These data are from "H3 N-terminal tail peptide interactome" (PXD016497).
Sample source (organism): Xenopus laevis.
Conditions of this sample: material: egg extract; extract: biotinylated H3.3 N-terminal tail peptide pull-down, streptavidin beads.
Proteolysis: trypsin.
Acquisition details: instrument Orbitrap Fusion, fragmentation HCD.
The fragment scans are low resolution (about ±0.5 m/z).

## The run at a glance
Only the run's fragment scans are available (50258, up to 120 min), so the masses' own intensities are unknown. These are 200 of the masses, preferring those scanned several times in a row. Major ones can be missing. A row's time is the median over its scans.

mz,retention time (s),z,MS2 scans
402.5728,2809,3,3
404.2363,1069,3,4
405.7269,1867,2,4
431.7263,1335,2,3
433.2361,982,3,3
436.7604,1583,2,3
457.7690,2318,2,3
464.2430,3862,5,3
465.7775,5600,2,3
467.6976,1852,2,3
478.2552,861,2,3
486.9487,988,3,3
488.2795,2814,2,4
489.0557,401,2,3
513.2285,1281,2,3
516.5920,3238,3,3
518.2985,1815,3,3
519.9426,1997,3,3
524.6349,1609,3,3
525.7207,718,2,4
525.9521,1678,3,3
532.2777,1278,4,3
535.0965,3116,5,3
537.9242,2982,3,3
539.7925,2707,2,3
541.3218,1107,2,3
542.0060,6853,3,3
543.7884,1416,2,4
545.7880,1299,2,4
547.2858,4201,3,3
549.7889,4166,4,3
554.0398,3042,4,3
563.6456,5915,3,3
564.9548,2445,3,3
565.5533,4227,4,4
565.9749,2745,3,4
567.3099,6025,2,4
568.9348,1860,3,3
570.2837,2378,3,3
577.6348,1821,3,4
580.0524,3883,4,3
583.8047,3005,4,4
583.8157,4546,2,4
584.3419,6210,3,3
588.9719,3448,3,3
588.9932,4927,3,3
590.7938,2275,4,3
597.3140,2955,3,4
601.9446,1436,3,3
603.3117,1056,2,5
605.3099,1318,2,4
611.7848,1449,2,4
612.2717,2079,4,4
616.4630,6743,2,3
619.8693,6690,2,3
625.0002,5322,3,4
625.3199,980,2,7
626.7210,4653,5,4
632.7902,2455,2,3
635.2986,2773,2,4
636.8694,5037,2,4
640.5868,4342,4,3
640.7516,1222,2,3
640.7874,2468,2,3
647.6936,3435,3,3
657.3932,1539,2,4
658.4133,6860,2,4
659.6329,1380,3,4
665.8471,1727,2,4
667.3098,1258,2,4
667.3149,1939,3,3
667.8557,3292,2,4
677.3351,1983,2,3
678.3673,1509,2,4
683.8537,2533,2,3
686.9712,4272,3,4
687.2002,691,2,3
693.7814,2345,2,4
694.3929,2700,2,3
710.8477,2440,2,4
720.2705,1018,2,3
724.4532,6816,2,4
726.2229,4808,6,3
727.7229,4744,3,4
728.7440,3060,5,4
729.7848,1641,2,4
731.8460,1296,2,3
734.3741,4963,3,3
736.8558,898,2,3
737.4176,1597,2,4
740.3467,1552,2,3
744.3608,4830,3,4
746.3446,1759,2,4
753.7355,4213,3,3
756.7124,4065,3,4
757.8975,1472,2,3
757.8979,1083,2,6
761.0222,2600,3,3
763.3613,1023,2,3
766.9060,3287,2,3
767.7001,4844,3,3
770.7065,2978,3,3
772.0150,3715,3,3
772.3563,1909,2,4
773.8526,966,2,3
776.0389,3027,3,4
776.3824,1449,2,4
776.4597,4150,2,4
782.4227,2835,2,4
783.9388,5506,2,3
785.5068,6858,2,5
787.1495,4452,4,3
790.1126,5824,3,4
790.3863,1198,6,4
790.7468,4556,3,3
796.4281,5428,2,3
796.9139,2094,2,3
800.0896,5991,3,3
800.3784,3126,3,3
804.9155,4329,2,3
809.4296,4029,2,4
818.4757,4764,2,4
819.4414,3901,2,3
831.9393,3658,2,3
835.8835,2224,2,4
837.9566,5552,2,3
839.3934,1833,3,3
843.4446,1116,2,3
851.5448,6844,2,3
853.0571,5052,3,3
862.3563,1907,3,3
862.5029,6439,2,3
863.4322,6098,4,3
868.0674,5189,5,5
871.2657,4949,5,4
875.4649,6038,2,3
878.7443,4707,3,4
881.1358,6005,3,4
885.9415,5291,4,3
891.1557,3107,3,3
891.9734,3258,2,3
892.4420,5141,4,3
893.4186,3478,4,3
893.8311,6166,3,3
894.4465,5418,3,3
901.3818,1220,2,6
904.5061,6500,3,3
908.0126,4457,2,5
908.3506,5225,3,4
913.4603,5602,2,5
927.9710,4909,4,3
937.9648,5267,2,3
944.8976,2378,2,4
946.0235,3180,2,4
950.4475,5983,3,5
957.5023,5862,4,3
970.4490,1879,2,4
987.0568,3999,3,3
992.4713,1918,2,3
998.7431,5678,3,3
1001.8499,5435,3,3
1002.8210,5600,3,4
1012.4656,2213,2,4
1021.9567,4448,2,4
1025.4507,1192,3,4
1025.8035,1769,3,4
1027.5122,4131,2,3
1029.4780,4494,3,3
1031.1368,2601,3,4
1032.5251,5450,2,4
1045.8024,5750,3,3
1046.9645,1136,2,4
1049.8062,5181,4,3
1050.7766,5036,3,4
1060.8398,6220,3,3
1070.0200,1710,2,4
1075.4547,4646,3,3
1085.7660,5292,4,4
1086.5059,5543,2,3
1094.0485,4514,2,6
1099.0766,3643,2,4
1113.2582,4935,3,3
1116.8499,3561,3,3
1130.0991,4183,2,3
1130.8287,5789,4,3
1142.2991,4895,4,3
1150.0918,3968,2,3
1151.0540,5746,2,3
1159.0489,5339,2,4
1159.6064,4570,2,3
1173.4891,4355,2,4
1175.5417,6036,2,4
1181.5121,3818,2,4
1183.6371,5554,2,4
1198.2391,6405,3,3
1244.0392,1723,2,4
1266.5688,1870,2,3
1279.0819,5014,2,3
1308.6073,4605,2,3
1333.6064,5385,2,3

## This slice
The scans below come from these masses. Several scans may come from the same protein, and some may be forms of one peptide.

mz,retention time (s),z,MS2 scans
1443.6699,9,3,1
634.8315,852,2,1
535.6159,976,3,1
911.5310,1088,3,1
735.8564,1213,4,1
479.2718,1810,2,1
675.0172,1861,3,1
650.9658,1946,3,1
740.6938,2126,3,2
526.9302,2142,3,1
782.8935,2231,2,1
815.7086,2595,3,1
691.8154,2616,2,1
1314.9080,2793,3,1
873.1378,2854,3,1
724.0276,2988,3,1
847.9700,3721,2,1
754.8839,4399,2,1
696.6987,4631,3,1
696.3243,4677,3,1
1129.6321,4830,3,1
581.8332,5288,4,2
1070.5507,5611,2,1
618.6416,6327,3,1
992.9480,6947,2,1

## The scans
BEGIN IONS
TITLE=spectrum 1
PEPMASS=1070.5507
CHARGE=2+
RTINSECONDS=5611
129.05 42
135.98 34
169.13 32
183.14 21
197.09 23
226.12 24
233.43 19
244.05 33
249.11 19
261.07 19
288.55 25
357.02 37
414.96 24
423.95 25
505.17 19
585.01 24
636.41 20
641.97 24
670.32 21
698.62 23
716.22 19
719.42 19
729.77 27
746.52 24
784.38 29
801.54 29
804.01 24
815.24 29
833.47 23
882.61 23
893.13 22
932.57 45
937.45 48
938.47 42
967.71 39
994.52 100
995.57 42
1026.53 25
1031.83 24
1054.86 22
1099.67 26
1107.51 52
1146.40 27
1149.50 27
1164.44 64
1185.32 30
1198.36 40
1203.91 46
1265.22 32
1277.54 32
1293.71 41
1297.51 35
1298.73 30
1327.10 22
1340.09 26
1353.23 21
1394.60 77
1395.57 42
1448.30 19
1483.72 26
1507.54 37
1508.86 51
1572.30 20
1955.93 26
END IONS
Shortlist:
#1 YLQDLLTEGLGPSYTNLSR (prob. 0.90)
Explained peaks:
994.52 → y9
1394.60 → y13
1164.44 → y11
1107.51 → y10
937.45 → y8
932.57 → y17++
1395.57 → y13 13C
995.57 → y9 13C
1293.71 → y12
1507.54 → y14
1146.40 → b10 or y11-H2O
746.52 → b6
249.11 → a2

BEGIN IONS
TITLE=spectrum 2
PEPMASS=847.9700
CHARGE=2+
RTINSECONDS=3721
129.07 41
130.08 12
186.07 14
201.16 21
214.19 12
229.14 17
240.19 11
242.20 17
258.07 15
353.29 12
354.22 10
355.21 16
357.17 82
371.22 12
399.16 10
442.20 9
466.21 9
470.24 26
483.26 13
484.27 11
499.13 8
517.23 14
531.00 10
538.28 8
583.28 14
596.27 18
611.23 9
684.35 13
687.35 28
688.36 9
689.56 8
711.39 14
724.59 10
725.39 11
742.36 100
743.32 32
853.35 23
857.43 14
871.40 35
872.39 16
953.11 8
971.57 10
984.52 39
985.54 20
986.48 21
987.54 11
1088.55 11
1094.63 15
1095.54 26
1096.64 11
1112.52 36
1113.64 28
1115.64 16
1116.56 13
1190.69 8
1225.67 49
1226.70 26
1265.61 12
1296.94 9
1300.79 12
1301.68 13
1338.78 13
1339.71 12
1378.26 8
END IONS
Shortlist:
#1 VEQILQLEPQQELK (prob. 0.99)
Explained peaks:
742.36 → y6
357.17 → b3
1225.67 → y10
129.07 → y1-H2O
984.52 → y8
1112.52 → y9
871.40 → y7
743.32 → y6 13C
1113.64 → y9 13C
1095.54 → y9-NH3
1226.70 → y10 13C
470.24 → b4
201.16 → a2
985.54 → y8 13C
242.20 → y2-H2O
229.14 → b2
872.39 → y7 13C
517.23 → y4
711.39 → b6
583.28 → b5
1338.78 → y11
371.22 → y3-H2O
1339.71 → y11 13C
725.39 → y6-NH3
1096.64 → y9-NH3 13C
442.20 → a4

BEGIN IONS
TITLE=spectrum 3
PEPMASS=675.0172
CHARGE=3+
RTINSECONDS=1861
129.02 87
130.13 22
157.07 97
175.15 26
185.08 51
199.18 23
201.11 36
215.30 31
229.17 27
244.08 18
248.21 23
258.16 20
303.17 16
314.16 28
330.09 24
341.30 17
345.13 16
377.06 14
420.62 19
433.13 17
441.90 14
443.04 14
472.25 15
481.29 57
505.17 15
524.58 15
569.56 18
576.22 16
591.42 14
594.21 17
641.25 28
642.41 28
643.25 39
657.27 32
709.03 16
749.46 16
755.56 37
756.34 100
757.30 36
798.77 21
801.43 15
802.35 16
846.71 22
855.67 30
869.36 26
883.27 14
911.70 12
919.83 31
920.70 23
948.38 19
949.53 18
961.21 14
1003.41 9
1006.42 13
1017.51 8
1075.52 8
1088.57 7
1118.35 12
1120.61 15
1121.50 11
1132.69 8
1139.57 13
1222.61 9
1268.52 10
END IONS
Shortlist:
#1 AIELSLQEQKQQSYETK (prob. 0.99)
Explained peaks:
157.07 → a2
129.02 → y1-H2O
185.08 → b2
919.83 → y15++
855.67 → y14++
248.21 → y2
377.06 → y3
883.27 → y7
1139.57 → y9

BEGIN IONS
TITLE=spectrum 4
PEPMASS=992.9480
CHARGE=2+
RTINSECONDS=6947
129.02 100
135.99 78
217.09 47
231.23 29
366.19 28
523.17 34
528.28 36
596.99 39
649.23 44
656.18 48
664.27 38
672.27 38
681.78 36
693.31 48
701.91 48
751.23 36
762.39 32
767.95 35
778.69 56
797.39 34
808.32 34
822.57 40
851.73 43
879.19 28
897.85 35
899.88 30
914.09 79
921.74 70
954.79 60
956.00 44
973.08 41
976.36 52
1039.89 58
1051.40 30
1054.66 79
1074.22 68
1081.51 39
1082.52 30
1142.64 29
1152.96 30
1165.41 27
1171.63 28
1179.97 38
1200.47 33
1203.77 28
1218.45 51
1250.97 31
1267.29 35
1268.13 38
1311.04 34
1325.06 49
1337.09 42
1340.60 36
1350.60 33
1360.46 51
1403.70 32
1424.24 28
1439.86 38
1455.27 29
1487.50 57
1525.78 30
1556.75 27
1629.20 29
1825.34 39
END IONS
Shortlist:
#1 GESANSNNQQQQSEHLGR isolated at M+1 (prob. 0.50)
#2 other (prob. 0.50)
Explained peaks:
528.28 → b6-H2O
1082.52 → y9
1525.78 → y13

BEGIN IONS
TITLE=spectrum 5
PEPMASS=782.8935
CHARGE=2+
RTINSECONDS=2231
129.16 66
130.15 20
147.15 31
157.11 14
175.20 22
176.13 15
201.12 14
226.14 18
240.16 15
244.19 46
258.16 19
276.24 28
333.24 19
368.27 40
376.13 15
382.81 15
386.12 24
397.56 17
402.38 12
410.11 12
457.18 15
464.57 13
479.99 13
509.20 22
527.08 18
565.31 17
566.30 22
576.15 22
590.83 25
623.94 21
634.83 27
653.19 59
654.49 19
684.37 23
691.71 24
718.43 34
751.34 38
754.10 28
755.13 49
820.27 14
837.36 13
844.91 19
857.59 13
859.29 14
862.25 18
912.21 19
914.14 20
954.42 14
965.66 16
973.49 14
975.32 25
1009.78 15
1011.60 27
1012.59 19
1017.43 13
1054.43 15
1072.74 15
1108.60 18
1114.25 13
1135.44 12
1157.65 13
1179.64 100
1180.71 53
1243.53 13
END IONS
Shortlist:
#1 GGPSSPAGGLMPSPQPK (prob. 0.99)
Explained peaks:
1179.64 → y12
129.16 → y1-H2O
653.19 → y6
1180.71 → y12 13C
244.19 → y2
368.27 → b5-H2O
147.15 → y1
1011.60 → y10
386.12 → b5
1012.59 → y10 13C
226.14 → y2-H2O
954.42 → y9

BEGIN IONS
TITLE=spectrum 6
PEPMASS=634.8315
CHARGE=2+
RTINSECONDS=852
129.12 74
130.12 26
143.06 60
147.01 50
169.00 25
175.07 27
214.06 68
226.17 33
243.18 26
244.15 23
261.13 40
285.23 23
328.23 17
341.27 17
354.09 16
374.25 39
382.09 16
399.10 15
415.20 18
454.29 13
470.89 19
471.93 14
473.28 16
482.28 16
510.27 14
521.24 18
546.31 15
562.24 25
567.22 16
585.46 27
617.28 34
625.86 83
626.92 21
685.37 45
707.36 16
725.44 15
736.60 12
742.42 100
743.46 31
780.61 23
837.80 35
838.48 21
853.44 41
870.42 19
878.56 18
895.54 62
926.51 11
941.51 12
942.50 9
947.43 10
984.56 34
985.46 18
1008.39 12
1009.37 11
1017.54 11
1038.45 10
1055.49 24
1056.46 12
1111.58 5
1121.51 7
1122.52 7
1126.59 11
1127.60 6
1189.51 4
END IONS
Shortlist:
#1 AAAANQGPDVLNK (prob. 0.99)
Explained peaks:
742.42 → y7
625.86 → parent-H2O++
129.12 → y1-H2O
214.06 → b3
895.54 → b10
143.06 → b2
147.01 → y1
685.37 → y6
853.44 → y8-NH3
261.13 → y2
374.25 → y3
984.56 → y9
743.46 → y7 13C
243.18 → y2-H2O
1055.49 → y10
285.23 → b4
870.42 → y8
985.46 → y9 13C
382.09 → b5-NH3
567.22 → b7-NH3
473.28 → y4
399.10 → b5
510.27 → b6-NH3
1056.46 → y10 13C
1008.39 → b11
1126.59 → y11
1122.52 → b12
1127.60 → y11 13C

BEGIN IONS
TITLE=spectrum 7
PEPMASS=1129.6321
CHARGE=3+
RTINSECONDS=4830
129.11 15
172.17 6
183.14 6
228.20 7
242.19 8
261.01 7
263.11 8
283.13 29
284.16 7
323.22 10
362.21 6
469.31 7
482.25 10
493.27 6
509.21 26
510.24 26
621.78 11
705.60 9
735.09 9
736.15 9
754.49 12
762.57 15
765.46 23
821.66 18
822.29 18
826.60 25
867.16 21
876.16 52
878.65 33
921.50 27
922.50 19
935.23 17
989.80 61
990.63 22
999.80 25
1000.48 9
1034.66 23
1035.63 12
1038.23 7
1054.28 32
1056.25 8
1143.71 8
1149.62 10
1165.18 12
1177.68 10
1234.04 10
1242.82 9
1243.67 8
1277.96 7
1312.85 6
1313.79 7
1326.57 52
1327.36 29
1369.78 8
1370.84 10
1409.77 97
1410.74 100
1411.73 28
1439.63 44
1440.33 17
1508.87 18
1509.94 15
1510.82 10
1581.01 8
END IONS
Shortlist:
#1 AGVPGQPEPPKPSAPVQLKVPYDLPLPSGVVPR (prob. 0.99)
Explained peaks:
1410.74 → b15
1409.77 → y13
989.80 → b20++
876.16 → b18++
1326.57 → y25++
1439.63 → y27++
878.65 → y25-H2O+++
1054.28 → y30+++
1411.73 → b15 13C
921.50 → y9
510.24 → b6
1034.66 → y10
867.16 → b18-H2O++ or y16-NH3++
922.50 → y9 13C
1508.87 → y14
129.11 → b2
1509.94 → y14 13C
1165.18 → y22++
1035.63 → y10 13C
621.78 → b13++
1234.04 → b24++
1149.62 → y11
482.25 → a6
705.60 → y13++
228.20 → b3
1277.96 → y24++
1313.79 → b14
493.27 → b6-NH3
1312.85 → y12

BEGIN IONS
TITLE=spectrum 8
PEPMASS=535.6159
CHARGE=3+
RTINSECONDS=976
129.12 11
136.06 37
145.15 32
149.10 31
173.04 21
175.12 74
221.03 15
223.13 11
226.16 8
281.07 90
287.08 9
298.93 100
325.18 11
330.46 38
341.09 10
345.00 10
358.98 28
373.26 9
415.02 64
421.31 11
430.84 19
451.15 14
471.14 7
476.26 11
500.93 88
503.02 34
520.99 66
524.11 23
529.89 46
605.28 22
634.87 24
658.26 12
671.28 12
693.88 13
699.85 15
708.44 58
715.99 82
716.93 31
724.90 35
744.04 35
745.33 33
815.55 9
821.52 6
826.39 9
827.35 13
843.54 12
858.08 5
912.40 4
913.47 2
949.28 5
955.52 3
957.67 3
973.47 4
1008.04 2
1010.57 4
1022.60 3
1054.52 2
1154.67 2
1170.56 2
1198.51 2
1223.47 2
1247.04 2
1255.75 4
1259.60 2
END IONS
Shortlist:
#1 TAFREVRPNIMDR (prob. 0.99)
Explained peaks:
500.93 → y8++
715.99 → b12++
175.12 → y1
529.89 → parent-H2O+++
745.33 → y6
145.15 → a2
605.28 → b5
173.04 → b2
430.84 → b7++
451.15 → y7++
658.26 → b11++
421.31 → y3
476.26 → b4
373.26 → y6++
957.67 → b8
1054.52 → b9-NH3

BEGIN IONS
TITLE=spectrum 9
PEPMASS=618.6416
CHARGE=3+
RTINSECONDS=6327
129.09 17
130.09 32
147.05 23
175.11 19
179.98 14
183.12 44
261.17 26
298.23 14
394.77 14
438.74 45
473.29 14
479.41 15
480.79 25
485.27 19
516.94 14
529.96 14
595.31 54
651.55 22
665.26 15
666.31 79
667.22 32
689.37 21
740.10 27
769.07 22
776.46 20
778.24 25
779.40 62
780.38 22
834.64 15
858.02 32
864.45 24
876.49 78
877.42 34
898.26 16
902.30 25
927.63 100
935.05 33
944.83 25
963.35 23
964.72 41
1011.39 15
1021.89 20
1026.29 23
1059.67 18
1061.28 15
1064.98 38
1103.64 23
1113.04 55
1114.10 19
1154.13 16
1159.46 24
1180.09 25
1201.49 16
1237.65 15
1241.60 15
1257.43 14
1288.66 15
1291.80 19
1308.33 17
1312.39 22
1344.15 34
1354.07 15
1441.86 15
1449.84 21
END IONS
Shortlist:
#1 LM(+15.99)TDDWLSPLASSVFR (prob. 0.99)
Explained peaks:
666.31 → y6
876.49 → y8
779.40 → y7
595.31 → y5
438.74 → y8++
877.42 → y8 13C
667.22 → y6 13C
261.17 → b2
480.79 → b8-H2O++
778.24 → b6
780.38 → y7 13C
689.37 → y12++
175.11 → y1
1241.60 → b11-H2O
473.29 → y9-H2O++
298.23 → y5++

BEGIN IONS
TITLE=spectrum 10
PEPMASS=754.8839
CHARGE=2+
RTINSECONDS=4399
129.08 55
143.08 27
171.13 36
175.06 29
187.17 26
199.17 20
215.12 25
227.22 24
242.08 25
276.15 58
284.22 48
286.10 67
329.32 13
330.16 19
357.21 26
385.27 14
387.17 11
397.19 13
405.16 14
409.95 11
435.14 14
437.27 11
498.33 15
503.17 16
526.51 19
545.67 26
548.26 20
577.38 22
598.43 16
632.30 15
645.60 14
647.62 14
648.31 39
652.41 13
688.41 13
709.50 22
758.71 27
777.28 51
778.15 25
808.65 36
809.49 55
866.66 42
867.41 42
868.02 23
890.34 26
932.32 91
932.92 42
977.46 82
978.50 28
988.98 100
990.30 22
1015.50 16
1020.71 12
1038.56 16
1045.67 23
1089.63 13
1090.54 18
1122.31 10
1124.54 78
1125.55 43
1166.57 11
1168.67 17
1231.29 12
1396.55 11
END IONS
Shortlist:
#1 LGDVFSIEASVDTR (prob. 0.99)
Explained peaks:
932.32 → b9
977.46 → y9
1124.54 → y10
286.10 → b3
276.15 → y2
777.28 → y7
1125.55 → y10 13C
648.31 → y6
171.13 → b2
175.06 → y1
978.50 → y9 13C
143.08 → a2
890.34 → y8
357.21 → a4
778.15 → y7 13C
577.38 → y5
1090.54 → a11
385.27 → b4

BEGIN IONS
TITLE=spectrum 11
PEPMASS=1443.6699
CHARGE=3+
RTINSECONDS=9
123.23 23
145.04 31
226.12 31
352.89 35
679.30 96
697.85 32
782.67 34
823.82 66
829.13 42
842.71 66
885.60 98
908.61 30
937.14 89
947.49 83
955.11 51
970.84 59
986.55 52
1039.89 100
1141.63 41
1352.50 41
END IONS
Shortlist: no reliable match

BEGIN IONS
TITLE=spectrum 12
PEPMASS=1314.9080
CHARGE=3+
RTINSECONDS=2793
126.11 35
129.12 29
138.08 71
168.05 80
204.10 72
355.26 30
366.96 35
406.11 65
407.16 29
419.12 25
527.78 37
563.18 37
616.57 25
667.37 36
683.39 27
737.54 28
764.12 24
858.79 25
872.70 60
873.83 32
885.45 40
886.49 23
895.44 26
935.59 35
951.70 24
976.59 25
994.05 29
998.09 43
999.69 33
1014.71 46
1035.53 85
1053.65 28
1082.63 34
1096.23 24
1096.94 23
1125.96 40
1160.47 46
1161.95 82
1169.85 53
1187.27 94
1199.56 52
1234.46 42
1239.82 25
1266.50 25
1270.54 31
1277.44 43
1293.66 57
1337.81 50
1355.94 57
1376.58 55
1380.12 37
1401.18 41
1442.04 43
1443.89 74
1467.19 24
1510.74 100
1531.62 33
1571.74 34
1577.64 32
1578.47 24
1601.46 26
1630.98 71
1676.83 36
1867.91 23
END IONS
Shortlist: no confident match

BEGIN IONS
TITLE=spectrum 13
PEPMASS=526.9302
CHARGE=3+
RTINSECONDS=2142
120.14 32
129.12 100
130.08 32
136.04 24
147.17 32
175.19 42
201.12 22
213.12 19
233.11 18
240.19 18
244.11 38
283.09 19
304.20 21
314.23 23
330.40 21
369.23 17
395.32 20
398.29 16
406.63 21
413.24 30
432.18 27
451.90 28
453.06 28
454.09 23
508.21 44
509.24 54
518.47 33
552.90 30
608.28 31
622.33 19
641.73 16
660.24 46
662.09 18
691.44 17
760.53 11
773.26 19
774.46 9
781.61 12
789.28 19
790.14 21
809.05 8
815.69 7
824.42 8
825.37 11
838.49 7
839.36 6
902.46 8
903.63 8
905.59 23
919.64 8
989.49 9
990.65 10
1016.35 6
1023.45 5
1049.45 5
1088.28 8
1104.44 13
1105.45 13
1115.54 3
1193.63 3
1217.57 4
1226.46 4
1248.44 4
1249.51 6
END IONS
Shortlist:
#1 QAFQDSLEDIKER (prob. 0.99)
Explained peaks:
660.24 → y5
175.19 → y1
120.14 → imm F
552.90 → y9++
451.90 → y7++
432.18 → y3
790.14 → b7
304.20 → y2
395.32 → y6++
789.28 → y6
1104.44 → y9
989.49 → y8
902.46 → y7
1016.35 → b9-H2O

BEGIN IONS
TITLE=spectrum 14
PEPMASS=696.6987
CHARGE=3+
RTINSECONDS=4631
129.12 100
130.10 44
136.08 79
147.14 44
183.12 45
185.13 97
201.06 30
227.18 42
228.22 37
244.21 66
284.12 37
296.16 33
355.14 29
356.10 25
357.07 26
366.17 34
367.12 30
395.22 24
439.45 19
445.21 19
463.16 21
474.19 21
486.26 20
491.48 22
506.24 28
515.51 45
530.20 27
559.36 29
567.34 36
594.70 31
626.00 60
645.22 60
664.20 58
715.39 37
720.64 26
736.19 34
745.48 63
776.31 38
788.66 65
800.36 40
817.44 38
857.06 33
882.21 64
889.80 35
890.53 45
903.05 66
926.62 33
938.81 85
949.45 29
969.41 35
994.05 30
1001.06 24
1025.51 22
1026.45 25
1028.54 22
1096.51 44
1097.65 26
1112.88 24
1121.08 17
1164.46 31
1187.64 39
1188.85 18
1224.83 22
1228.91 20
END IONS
Shortlist:
#1 VLPGEYEIFASHPTWTLK (prob. 0.99)
Explained peaks:
129.12 → y1-H2O
185.13 → a2
938.81 → y16++
136.08 → imm Y
745.48 → y6
626.00 → y16+++
147.14 → y1
1187.64 → y10
715.39 → y12++
969.41 → y8
889.80 → y15++
594.70 → y10++ or b11-H2O++

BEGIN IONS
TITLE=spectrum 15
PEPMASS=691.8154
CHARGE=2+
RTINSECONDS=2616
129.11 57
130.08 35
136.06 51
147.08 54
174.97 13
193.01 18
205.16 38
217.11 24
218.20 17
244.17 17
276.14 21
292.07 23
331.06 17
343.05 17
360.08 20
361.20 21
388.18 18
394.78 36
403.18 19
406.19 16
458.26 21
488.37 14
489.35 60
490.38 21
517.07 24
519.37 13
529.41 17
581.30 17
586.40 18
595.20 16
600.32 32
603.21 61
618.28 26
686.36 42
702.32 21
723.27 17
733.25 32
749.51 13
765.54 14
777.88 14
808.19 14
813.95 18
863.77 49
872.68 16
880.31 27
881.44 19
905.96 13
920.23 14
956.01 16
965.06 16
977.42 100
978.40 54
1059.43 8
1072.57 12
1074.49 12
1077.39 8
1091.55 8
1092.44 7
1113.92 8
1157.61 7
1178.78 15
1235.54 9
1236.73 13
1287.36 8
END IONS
Shortlist:
#1 FGSNPFDQDVEK (prob. 0.99)
Explained peaks:
977.42 → y8
489.35 → y8++
129.11 → y1-H2O
978.40 → y8 13C
147.08 → y1
205.16 → b2
733.25 → y6
880.31 → y7
618.28 → y5
292.07 → b3
276.14 → y2
881.44 → y7 13C
388.18 → b4-H2O
406.19 → b4
1235.54 → y11
1091.55 → y9
1092.44 → y9 13C

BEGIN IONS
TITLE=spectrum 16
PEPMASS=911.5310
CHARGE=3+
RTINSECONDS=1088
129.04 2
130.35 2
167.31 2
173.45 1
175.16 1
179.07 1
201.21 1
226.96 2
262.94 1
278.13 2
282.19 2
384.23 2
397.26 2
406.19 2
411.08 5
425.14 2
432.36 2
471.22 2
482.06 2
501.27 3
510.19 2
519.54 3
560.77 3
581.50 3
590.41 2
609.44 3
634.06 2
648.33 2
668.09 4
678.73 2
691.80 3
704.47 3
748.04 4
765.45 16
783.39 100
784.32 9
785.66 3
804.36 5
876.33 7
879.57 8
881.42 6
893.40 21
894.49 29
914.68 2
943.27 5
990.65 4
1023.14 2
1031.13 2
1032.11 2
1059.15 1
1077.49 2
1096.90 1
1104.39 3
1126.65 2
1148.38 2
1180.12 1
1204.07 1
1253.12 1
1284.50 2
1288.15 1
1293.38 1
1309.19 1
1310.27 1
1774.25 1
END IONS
Shortlist: unknown

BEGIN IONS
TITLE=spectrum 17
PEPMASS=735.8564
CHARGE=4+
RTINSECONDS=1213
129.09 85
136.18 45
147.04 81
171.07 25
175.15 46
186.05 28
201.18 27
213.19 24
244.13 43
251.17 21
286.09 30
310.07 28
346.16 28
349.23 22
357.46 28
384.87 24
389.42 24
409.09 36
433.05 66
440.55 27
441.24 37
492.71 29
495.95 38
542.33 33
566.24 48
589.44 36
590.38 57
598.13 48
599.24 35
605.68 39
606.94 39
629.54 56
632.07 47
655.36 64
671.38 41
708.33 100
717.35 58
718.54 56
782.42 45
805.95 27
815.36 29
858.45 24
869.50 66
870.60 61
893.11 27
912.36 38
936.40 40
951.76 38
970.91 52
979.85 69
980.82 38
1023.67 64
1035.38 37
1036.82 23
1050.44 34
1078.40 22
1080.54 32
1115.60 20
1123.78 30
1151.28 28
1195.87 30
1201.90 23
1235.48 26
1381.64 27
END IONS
Shortlist:
#1 GGSGSAAGSRGPARPSDGATSSSLSSYVSAAGK (prob. 0.90)
Explained peaks:
708.33 → y15++
129.09 → y1-H2O
147.04 → y1
979.85 → b23++
433.05 → y5
869.50 → y9
632.07 → b9
136.18 → imm Y
782.42 → y8
936.40 → b22++
1123.78 → b26++
186.05 → y2-H2O
346.16 → y4 or b5
893.11 → b21++
1036.82 → b24++

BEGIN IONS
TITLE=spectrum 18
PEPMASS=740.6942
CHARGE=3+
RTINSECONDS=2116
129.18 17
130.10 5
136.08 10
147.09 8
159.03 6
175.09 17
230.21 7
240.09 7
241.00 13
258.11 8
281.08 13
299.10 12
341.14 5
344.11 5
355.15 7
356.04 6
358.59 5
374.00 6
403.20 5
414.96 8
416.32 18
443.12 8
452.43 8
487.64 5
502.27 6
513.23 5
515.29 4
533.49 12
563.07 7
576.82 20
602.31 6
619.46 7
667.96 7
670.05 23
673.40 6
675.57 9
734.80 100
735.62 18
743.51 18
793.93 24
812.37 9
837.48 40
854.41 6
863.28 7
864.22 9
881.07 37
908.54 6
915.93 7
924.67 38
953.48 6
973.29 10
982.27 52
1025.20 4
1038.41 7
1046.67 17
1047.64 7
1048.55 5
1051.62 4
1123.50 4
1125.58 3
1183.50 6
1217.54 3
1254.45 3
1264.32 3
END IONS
Shortlist:
#1 QEDSSSTFWSPRPSPDKLR (prob. 0.99)
Explained peaks:
734.80 → parent-H2O+++
982.27 → y17++
837.48 → y14++
924.67 → y16++
881.07 → y15++
793.93 → y13++
670.05 → y11++
576.82 → y10++
743.51 → y12++
416.32 → y3
175.09 → y1
1046.67 → y18++
241.00 → b2-NH3
533.49 → y9++
973.29 → y17-H2O++ or y17-NH3++
864.22 → b8-H2O
812.37 → y7
258.11 → b2
443.12 → b4-NH3
230.21 → a2
355.15 → b3-H2O
240.09 → b2-H2O
159.03 → imm W
513.23 → y4-H2O

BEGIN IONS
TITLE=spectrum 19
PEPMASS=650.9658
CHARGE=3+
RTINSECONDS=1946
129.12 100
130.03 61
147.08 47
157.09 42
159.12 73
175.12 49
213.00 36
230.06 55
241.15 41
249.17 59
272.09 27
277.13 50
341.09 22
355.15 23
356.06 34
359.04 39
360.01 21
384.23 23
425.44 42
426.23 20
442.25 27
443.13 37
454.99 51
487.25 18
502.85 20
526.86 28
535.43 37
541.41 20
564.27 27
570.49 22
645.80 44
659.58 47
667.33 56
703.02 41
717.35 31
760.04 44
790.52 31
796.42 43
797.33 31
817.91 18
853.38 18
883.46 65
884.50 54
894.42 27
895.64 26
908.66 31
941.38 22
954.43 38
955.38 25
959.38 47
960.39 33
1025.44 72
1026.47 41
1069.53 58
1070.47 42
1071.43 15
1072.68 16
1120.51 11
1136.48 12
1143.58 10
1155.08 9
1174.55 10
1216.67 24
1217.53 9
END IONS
Against scan 18, the neutral mass is about 269.19 Da lighter. Moved by the same mass, divided by the ion's charge: scan 18's y3 to 147.08 (y1 here), y11++ to 535.43 (y9++ here), y13++ to 659.58 (y11++ here), y14++ to 703.02 (y12++ here).
Shortlist:
#1 QEDSSSTFWSPRPSPDK (prob. 0.99)
Explained peaks:
129.12 → y1-H2O
159.12 → imm W
883.46 → y8
1069.53 → y9
230.06 → a2
659.58 → y11++
147.08 → y1
796.42 → y7
1070.47 → y9 13C
703.02 → y12++
359.04 → y3
535.43 → y9++
272.09 → y5++
1216.67 → y10
355.15 → b3-H2O
341.09 → y3-H2O
1217.53 → y10 13C

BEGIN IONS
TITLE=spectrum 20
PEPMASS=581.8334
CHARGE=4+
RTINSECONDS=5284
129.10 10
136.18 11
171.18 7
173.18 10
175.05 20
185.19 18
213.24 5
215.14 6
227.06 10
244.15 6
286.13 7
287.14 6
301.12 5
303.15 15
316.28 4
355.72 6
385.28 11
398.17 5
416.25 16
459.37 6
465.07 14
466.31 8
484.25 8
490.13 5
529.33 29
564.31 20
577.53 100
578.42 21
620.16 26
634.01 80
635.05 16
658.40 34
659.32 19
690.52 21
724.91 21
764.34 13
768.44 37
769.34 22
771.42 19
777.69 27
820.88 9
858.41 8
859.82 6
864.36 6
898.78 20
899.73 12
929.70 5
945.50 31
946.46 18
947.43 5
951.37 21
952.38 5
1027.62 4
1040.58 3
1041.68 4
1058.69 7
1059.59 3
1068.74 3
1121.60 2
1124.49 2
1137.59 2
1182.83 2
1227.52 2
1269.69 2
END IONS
Shortlist:
#1 REERPLFPQILSSIELLQR (prob. 0.99)
Explained peaks:
634.01 → b10++
768.44 → b13-H2O++
658.40 → y5
945.50 → y8
529.33 → y4
777.69 → b13++
724.91 → b12-H2O++
690.52 → b11++
175.05 → y1
898.78 → b15++
771.42 → y6
659.32 → y5 13C
946.46 → y8 13C
416.25 → y3
303.15 → y2
465.07 → b7++
764.34 → b6-NH3
385.28 → b9+++
129.10 → a1
858.41 → y7
1058.69 → y9
1040.58 → y9-H2O
1059.59 → y9 13C

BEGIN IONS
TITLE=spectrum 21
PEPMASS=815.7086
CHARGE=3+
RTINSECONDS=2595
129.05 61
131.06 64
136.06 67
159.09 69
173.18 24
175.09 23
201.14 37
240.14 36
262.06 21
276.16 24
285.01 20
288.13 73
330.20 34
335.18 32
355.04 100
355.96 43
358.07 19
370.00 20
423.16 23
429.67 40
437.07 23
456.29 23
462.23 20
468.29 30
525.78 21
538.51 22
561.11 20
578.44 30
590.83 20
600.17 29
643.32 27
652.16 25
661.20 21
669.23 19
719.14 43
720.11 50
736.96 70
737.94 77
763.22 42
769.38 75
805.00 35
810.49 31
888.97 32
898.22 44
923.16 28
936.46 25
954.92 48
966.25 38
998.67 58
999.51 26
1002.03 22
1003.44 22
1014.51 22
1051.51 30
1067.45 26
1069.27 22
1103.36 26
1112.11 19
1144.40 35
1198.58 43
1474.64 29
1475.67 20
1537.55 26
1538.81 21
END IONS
Shortlist:
#1 SAEYSIEKPMEIMDQDKQM(+15.99)R (prob. 0.90)
#2 SAEYSIEKPMEIM(+15.99)DQDKQMR (prob. 0.05)
Localization is not certain.
Explained peaks for the leading candidate:
769.38 → y12++
288.13 → b3
159.09 → b2
136.06 → imm Y
131.06 → a2
998.67 → b17++
720.11 → y17+++
954.92 → y15++
898.22 → y14++
763.22 → y18+++
1144.40 → y18++
578.44 → y4
1537.55 → y12
1067.45 → y8
936.46 → y7
423.16 → a4
175.09 → y1
590.83 → y9++

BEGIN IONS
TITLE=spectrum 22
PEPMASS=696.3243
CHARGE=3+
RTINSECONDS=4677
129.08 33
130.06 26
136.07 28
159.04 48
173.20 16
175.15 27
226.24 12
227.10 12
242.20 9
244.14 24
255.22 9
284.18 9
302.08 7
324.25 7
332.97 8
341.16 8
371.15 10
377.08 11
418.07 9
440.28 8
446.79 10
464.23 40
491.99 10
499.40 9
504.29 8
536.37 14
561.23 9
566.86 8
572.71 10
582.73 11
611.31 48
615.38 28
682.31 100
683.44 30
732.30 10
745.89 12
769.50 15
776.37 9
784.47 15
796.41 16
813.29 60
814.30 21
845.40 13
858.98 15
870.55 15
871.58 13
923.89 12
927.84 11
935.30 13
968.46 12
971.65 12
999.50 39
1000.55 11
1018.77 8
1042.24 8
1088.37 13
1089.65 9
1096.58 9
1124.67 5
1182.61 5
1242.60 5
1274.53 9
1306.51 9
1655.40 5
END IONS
Shortlist:
#1 LKEEDMVNEWMAFSTTR (prob. 0.99)
Explained peaks:
682.31 → y6
813.29 → y7
611.31 → y5
159.04 → imm W
464.23 → y4
999.50 → y8
683.44 → y6 13C
615.38 → b5
175.15 → y1
814.30 → y7 13C
796.41 → y7-NH3
858.98 → y14++
1088.37 → b9
845.40 → b7
923.89 → y15++
1000.55 → y8 13C
377.08 → y3
371.15 → b3
1274.53 → b10
242.20 → b2
1242.60 → y10

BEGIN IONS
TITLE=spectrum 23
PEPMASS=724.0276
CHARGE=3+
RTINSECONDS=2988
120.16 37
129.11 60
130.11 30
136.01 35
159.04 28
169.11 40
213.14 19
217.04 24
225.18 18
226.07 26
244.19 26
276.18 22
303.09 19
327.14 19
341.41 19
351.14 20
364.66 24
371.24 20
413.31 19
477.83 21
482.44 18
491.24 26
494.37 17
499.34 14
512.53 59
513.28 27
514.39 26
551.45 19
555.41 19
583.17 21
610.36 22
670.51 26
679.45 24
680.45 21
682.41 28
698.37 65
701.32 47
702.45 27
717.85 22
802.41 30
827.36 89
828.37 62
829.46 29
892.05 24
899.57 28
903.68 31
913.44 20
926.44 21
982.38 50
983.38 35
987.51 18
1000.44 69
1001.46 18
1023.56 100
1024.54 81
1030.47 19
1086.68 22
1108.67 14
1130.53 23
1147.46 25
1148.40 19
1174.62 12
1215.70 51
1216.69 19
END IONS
Shortlist:
#1 TQHPGSASFSFPVEGQPLQR (prob. 0.99)
Explained peaks:
1023.56 → y9
827.36 → y7
1024.54 → y9 13C
1000.44 → b10
698.37 → y6
512.53 → y9++
982.38 → b10-H2O
120.16 → imm F
983.38 → b10-H2O 13C
513.28 → y4
1147.46 → b11
926.44 → y8
913.44 → b9
213.14 → b2-NH3
1148.40 → b11 13C
303.09 → y2
1001.46 → b10 13C

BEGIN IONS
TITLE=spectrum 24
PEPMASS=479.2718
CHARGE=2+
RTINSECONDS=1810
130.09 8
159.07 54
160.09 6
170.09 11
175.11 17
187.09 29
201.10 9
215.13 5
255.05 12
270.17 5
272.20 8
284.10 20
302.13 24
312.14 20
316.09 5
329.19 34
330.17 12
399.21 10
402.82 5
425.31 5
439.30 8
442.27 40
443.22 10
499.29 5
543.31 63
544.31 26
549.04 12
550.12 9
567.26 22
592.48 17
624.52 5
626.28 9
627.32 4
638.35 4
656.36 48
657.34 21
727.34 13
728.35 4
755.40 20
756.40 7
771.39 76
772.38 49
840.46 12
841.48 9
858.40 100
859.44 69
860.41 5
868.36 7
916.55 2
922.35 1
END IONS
Shortlist:
#1 VSDLTLGPR (prob. 0.99)
Explained peaks:
858.40 → y8
771.39 → y7
859.44 → y8 13C
543.31 → y5
159.07 → a2
772.38 → y7 13C
656.36 → y6
442.27 → y4
329.19 → y3
187.09 → b2
544.31 → y5 13C
302.13 → b3
657.34 → y6 13C
312.14 → y3-NH3
755.40 → a8
284.10 → b3-H2O
175.11 → y1
255.05 → y2-NH3
840.46 → y8-H2O
170.09 → b2-NH3
443.22 → y4 13C
272.20 → y2
425.31 → y4-NH3
638.35 → y6-H2O

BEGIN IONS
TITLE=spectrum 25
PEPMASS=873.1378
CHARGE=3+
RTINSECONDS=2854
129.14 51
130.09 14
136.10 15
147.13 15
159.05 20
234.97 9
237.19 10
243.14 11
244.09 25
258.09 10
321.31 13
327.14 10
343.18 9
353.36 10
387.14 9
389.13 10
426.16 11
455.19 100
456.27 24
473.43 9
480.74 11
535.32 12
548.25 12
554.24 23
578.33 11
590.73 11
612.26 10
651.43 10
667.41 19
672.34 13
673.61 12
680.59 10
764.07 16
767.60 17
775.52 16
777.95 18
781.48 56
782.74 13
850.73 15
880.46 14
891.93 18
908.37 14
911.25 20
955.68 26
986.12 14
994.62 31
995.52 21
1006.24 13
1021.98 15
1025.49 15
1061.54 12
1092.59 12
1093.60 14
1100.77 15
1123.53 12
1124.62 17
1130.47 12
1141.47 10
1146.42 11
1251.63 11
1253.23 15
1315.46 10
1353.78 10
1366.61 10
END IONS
Shortlist:
#1 SVSNLQKPTPSINQENVNLVPGGPK (prob. 0.98)
Explained peaks:
455.19 → y5
781.48 → y8
129.14 → y1-H2O
994.62 → y10
955.68 → b9
244.09 → y2
456.27 → y5 13C
554.24 → y6
995.52 → y10 13C
159.05 → a2
667.41 → y7
147.13 → y1
880.46 → y9
1123.53 → y11
1130.47 → b21++
1251.63 → y12
1366.61 → b13
612.26 → b6-NH3

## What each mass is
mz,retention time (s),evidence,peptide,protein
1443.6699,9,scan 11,unknown,-
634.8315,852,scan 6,AAAANQGPDVLNK,Zona pellucida sperm-binding protein 3 (A0A8J0U2G9)
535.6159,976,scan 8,TAFREVRPNIMDR,habp4.S
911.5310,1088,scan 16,unknown,-
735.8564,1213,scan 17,GGSGSAAGSRGPARPSDGATSSSLSSYVSAAGK,Protein CDV3 homolog (A0A974HFC7)
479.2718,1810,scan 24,VSDLTLGPR,Zona pellucida sperm-binding protein 3 (A0A8J0U2G9)
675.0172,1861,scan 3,AIELSLQEQKQQSYETK,Signal transducing adapter molecule 2 (A0A974H1J4)
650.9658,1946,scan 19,QEDSSSTFWSPRPSPDK,Zona pellucida sperm-binding protein 3 (A0A8J0U2G9)
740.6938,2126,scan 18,QEDSSSTFWSPRPSPDKLR,Zona pellucida sperm-binding protein 3 (A0A8J0U2G9)
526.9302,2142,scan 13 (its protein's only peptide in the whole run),QAFQDSLEDIKER,sgo1 (rests on one peptide)
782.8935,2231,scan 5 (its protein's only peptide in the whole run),GGPSSPAGGLMPSPQPK,nup188.S (rests on one peptide)
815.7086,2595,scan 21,SAEYSIEKPMEIMDQDKQM(+15.99)R (site uncertain),habp4.S
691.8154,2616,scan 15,FGSNPFDQDVEK,Signal transducing adapter molecule 2 (A0A974H1J4)
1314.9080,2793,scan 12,unknown,-
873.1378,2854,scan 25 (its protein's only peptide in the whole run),SVSNLQKPTPSINQENVNLVPGGPK,prrc2b.S (rests on one peptide)
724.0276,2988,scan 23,TQHPGSASFSFPVEGQPLQR,a variant or close relative of araf.L
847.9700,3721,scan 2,VEQILQLEPQQELK,MSP domain-containing protein (A0A974H0F9)
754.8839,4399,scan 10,LGDVFSIEASVDTR,Zona pellucida sperm-binding protein 3 (A0A8J0U2G9)
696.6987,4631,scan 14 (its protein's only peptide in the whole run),VLPGEYEIFASHPTWTLK,nomo3.L (rests on one peptide)
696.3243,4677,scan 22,LKEEDMVNEWMAFSTTR,DNA polymerase alpha subunit B (A0A974D4I5)
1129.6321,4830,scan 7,AGVPGQPEPPKPSAPVQLKVPYDLPLPSGVVPR,lgals3.L
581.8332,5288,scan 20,REERPLFPQILSSIELLQR,araf.L
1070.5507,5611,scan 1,YLQDLLTEGLGPSYTNLSR,LOC495502 protein (Q3B8L5)
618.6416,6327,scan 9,LM(+15.99)TDDWLSPLASSVFR,Zona pellucida sperm-binding protein 3 (A0A8J0U2G9)
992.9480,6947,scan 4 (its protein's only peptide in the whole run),GESANSNNQQQQSEHLGR isolated at M+1 (uncertain),"prrc2b.S, if the peptide is right (rests on one peptide)"

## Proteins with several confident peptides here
- Scans 3 and 15: 2 peptides of Signal transducing adapter molecule 2 (XELAEV_18047095mg, A0A974H1J4). These scans cover residues 4-15 and 140-156 of its 492 residues.
- Scans 6, 9, 10, 18, 19 and 24: 6 peptides of Zona pellucida sperm-binding protein 3 (LOC108703555, A0A8J0U2G9). These scans cover residues 98-106, 204-233, 273-291 and 315-327 of its 447 residues.
- Scans 8 and 21: 2 peptides of Intracellular hyaluronan-binding protein 4.S (habp4.S, Q6NRY1). These scans cover residues 127-159 of its 379 residues.
- Scans 20 and 23: 2 peptides of non-specific serine/threonine protein kinase (araf.L, Q6PA51) or of its close relatives.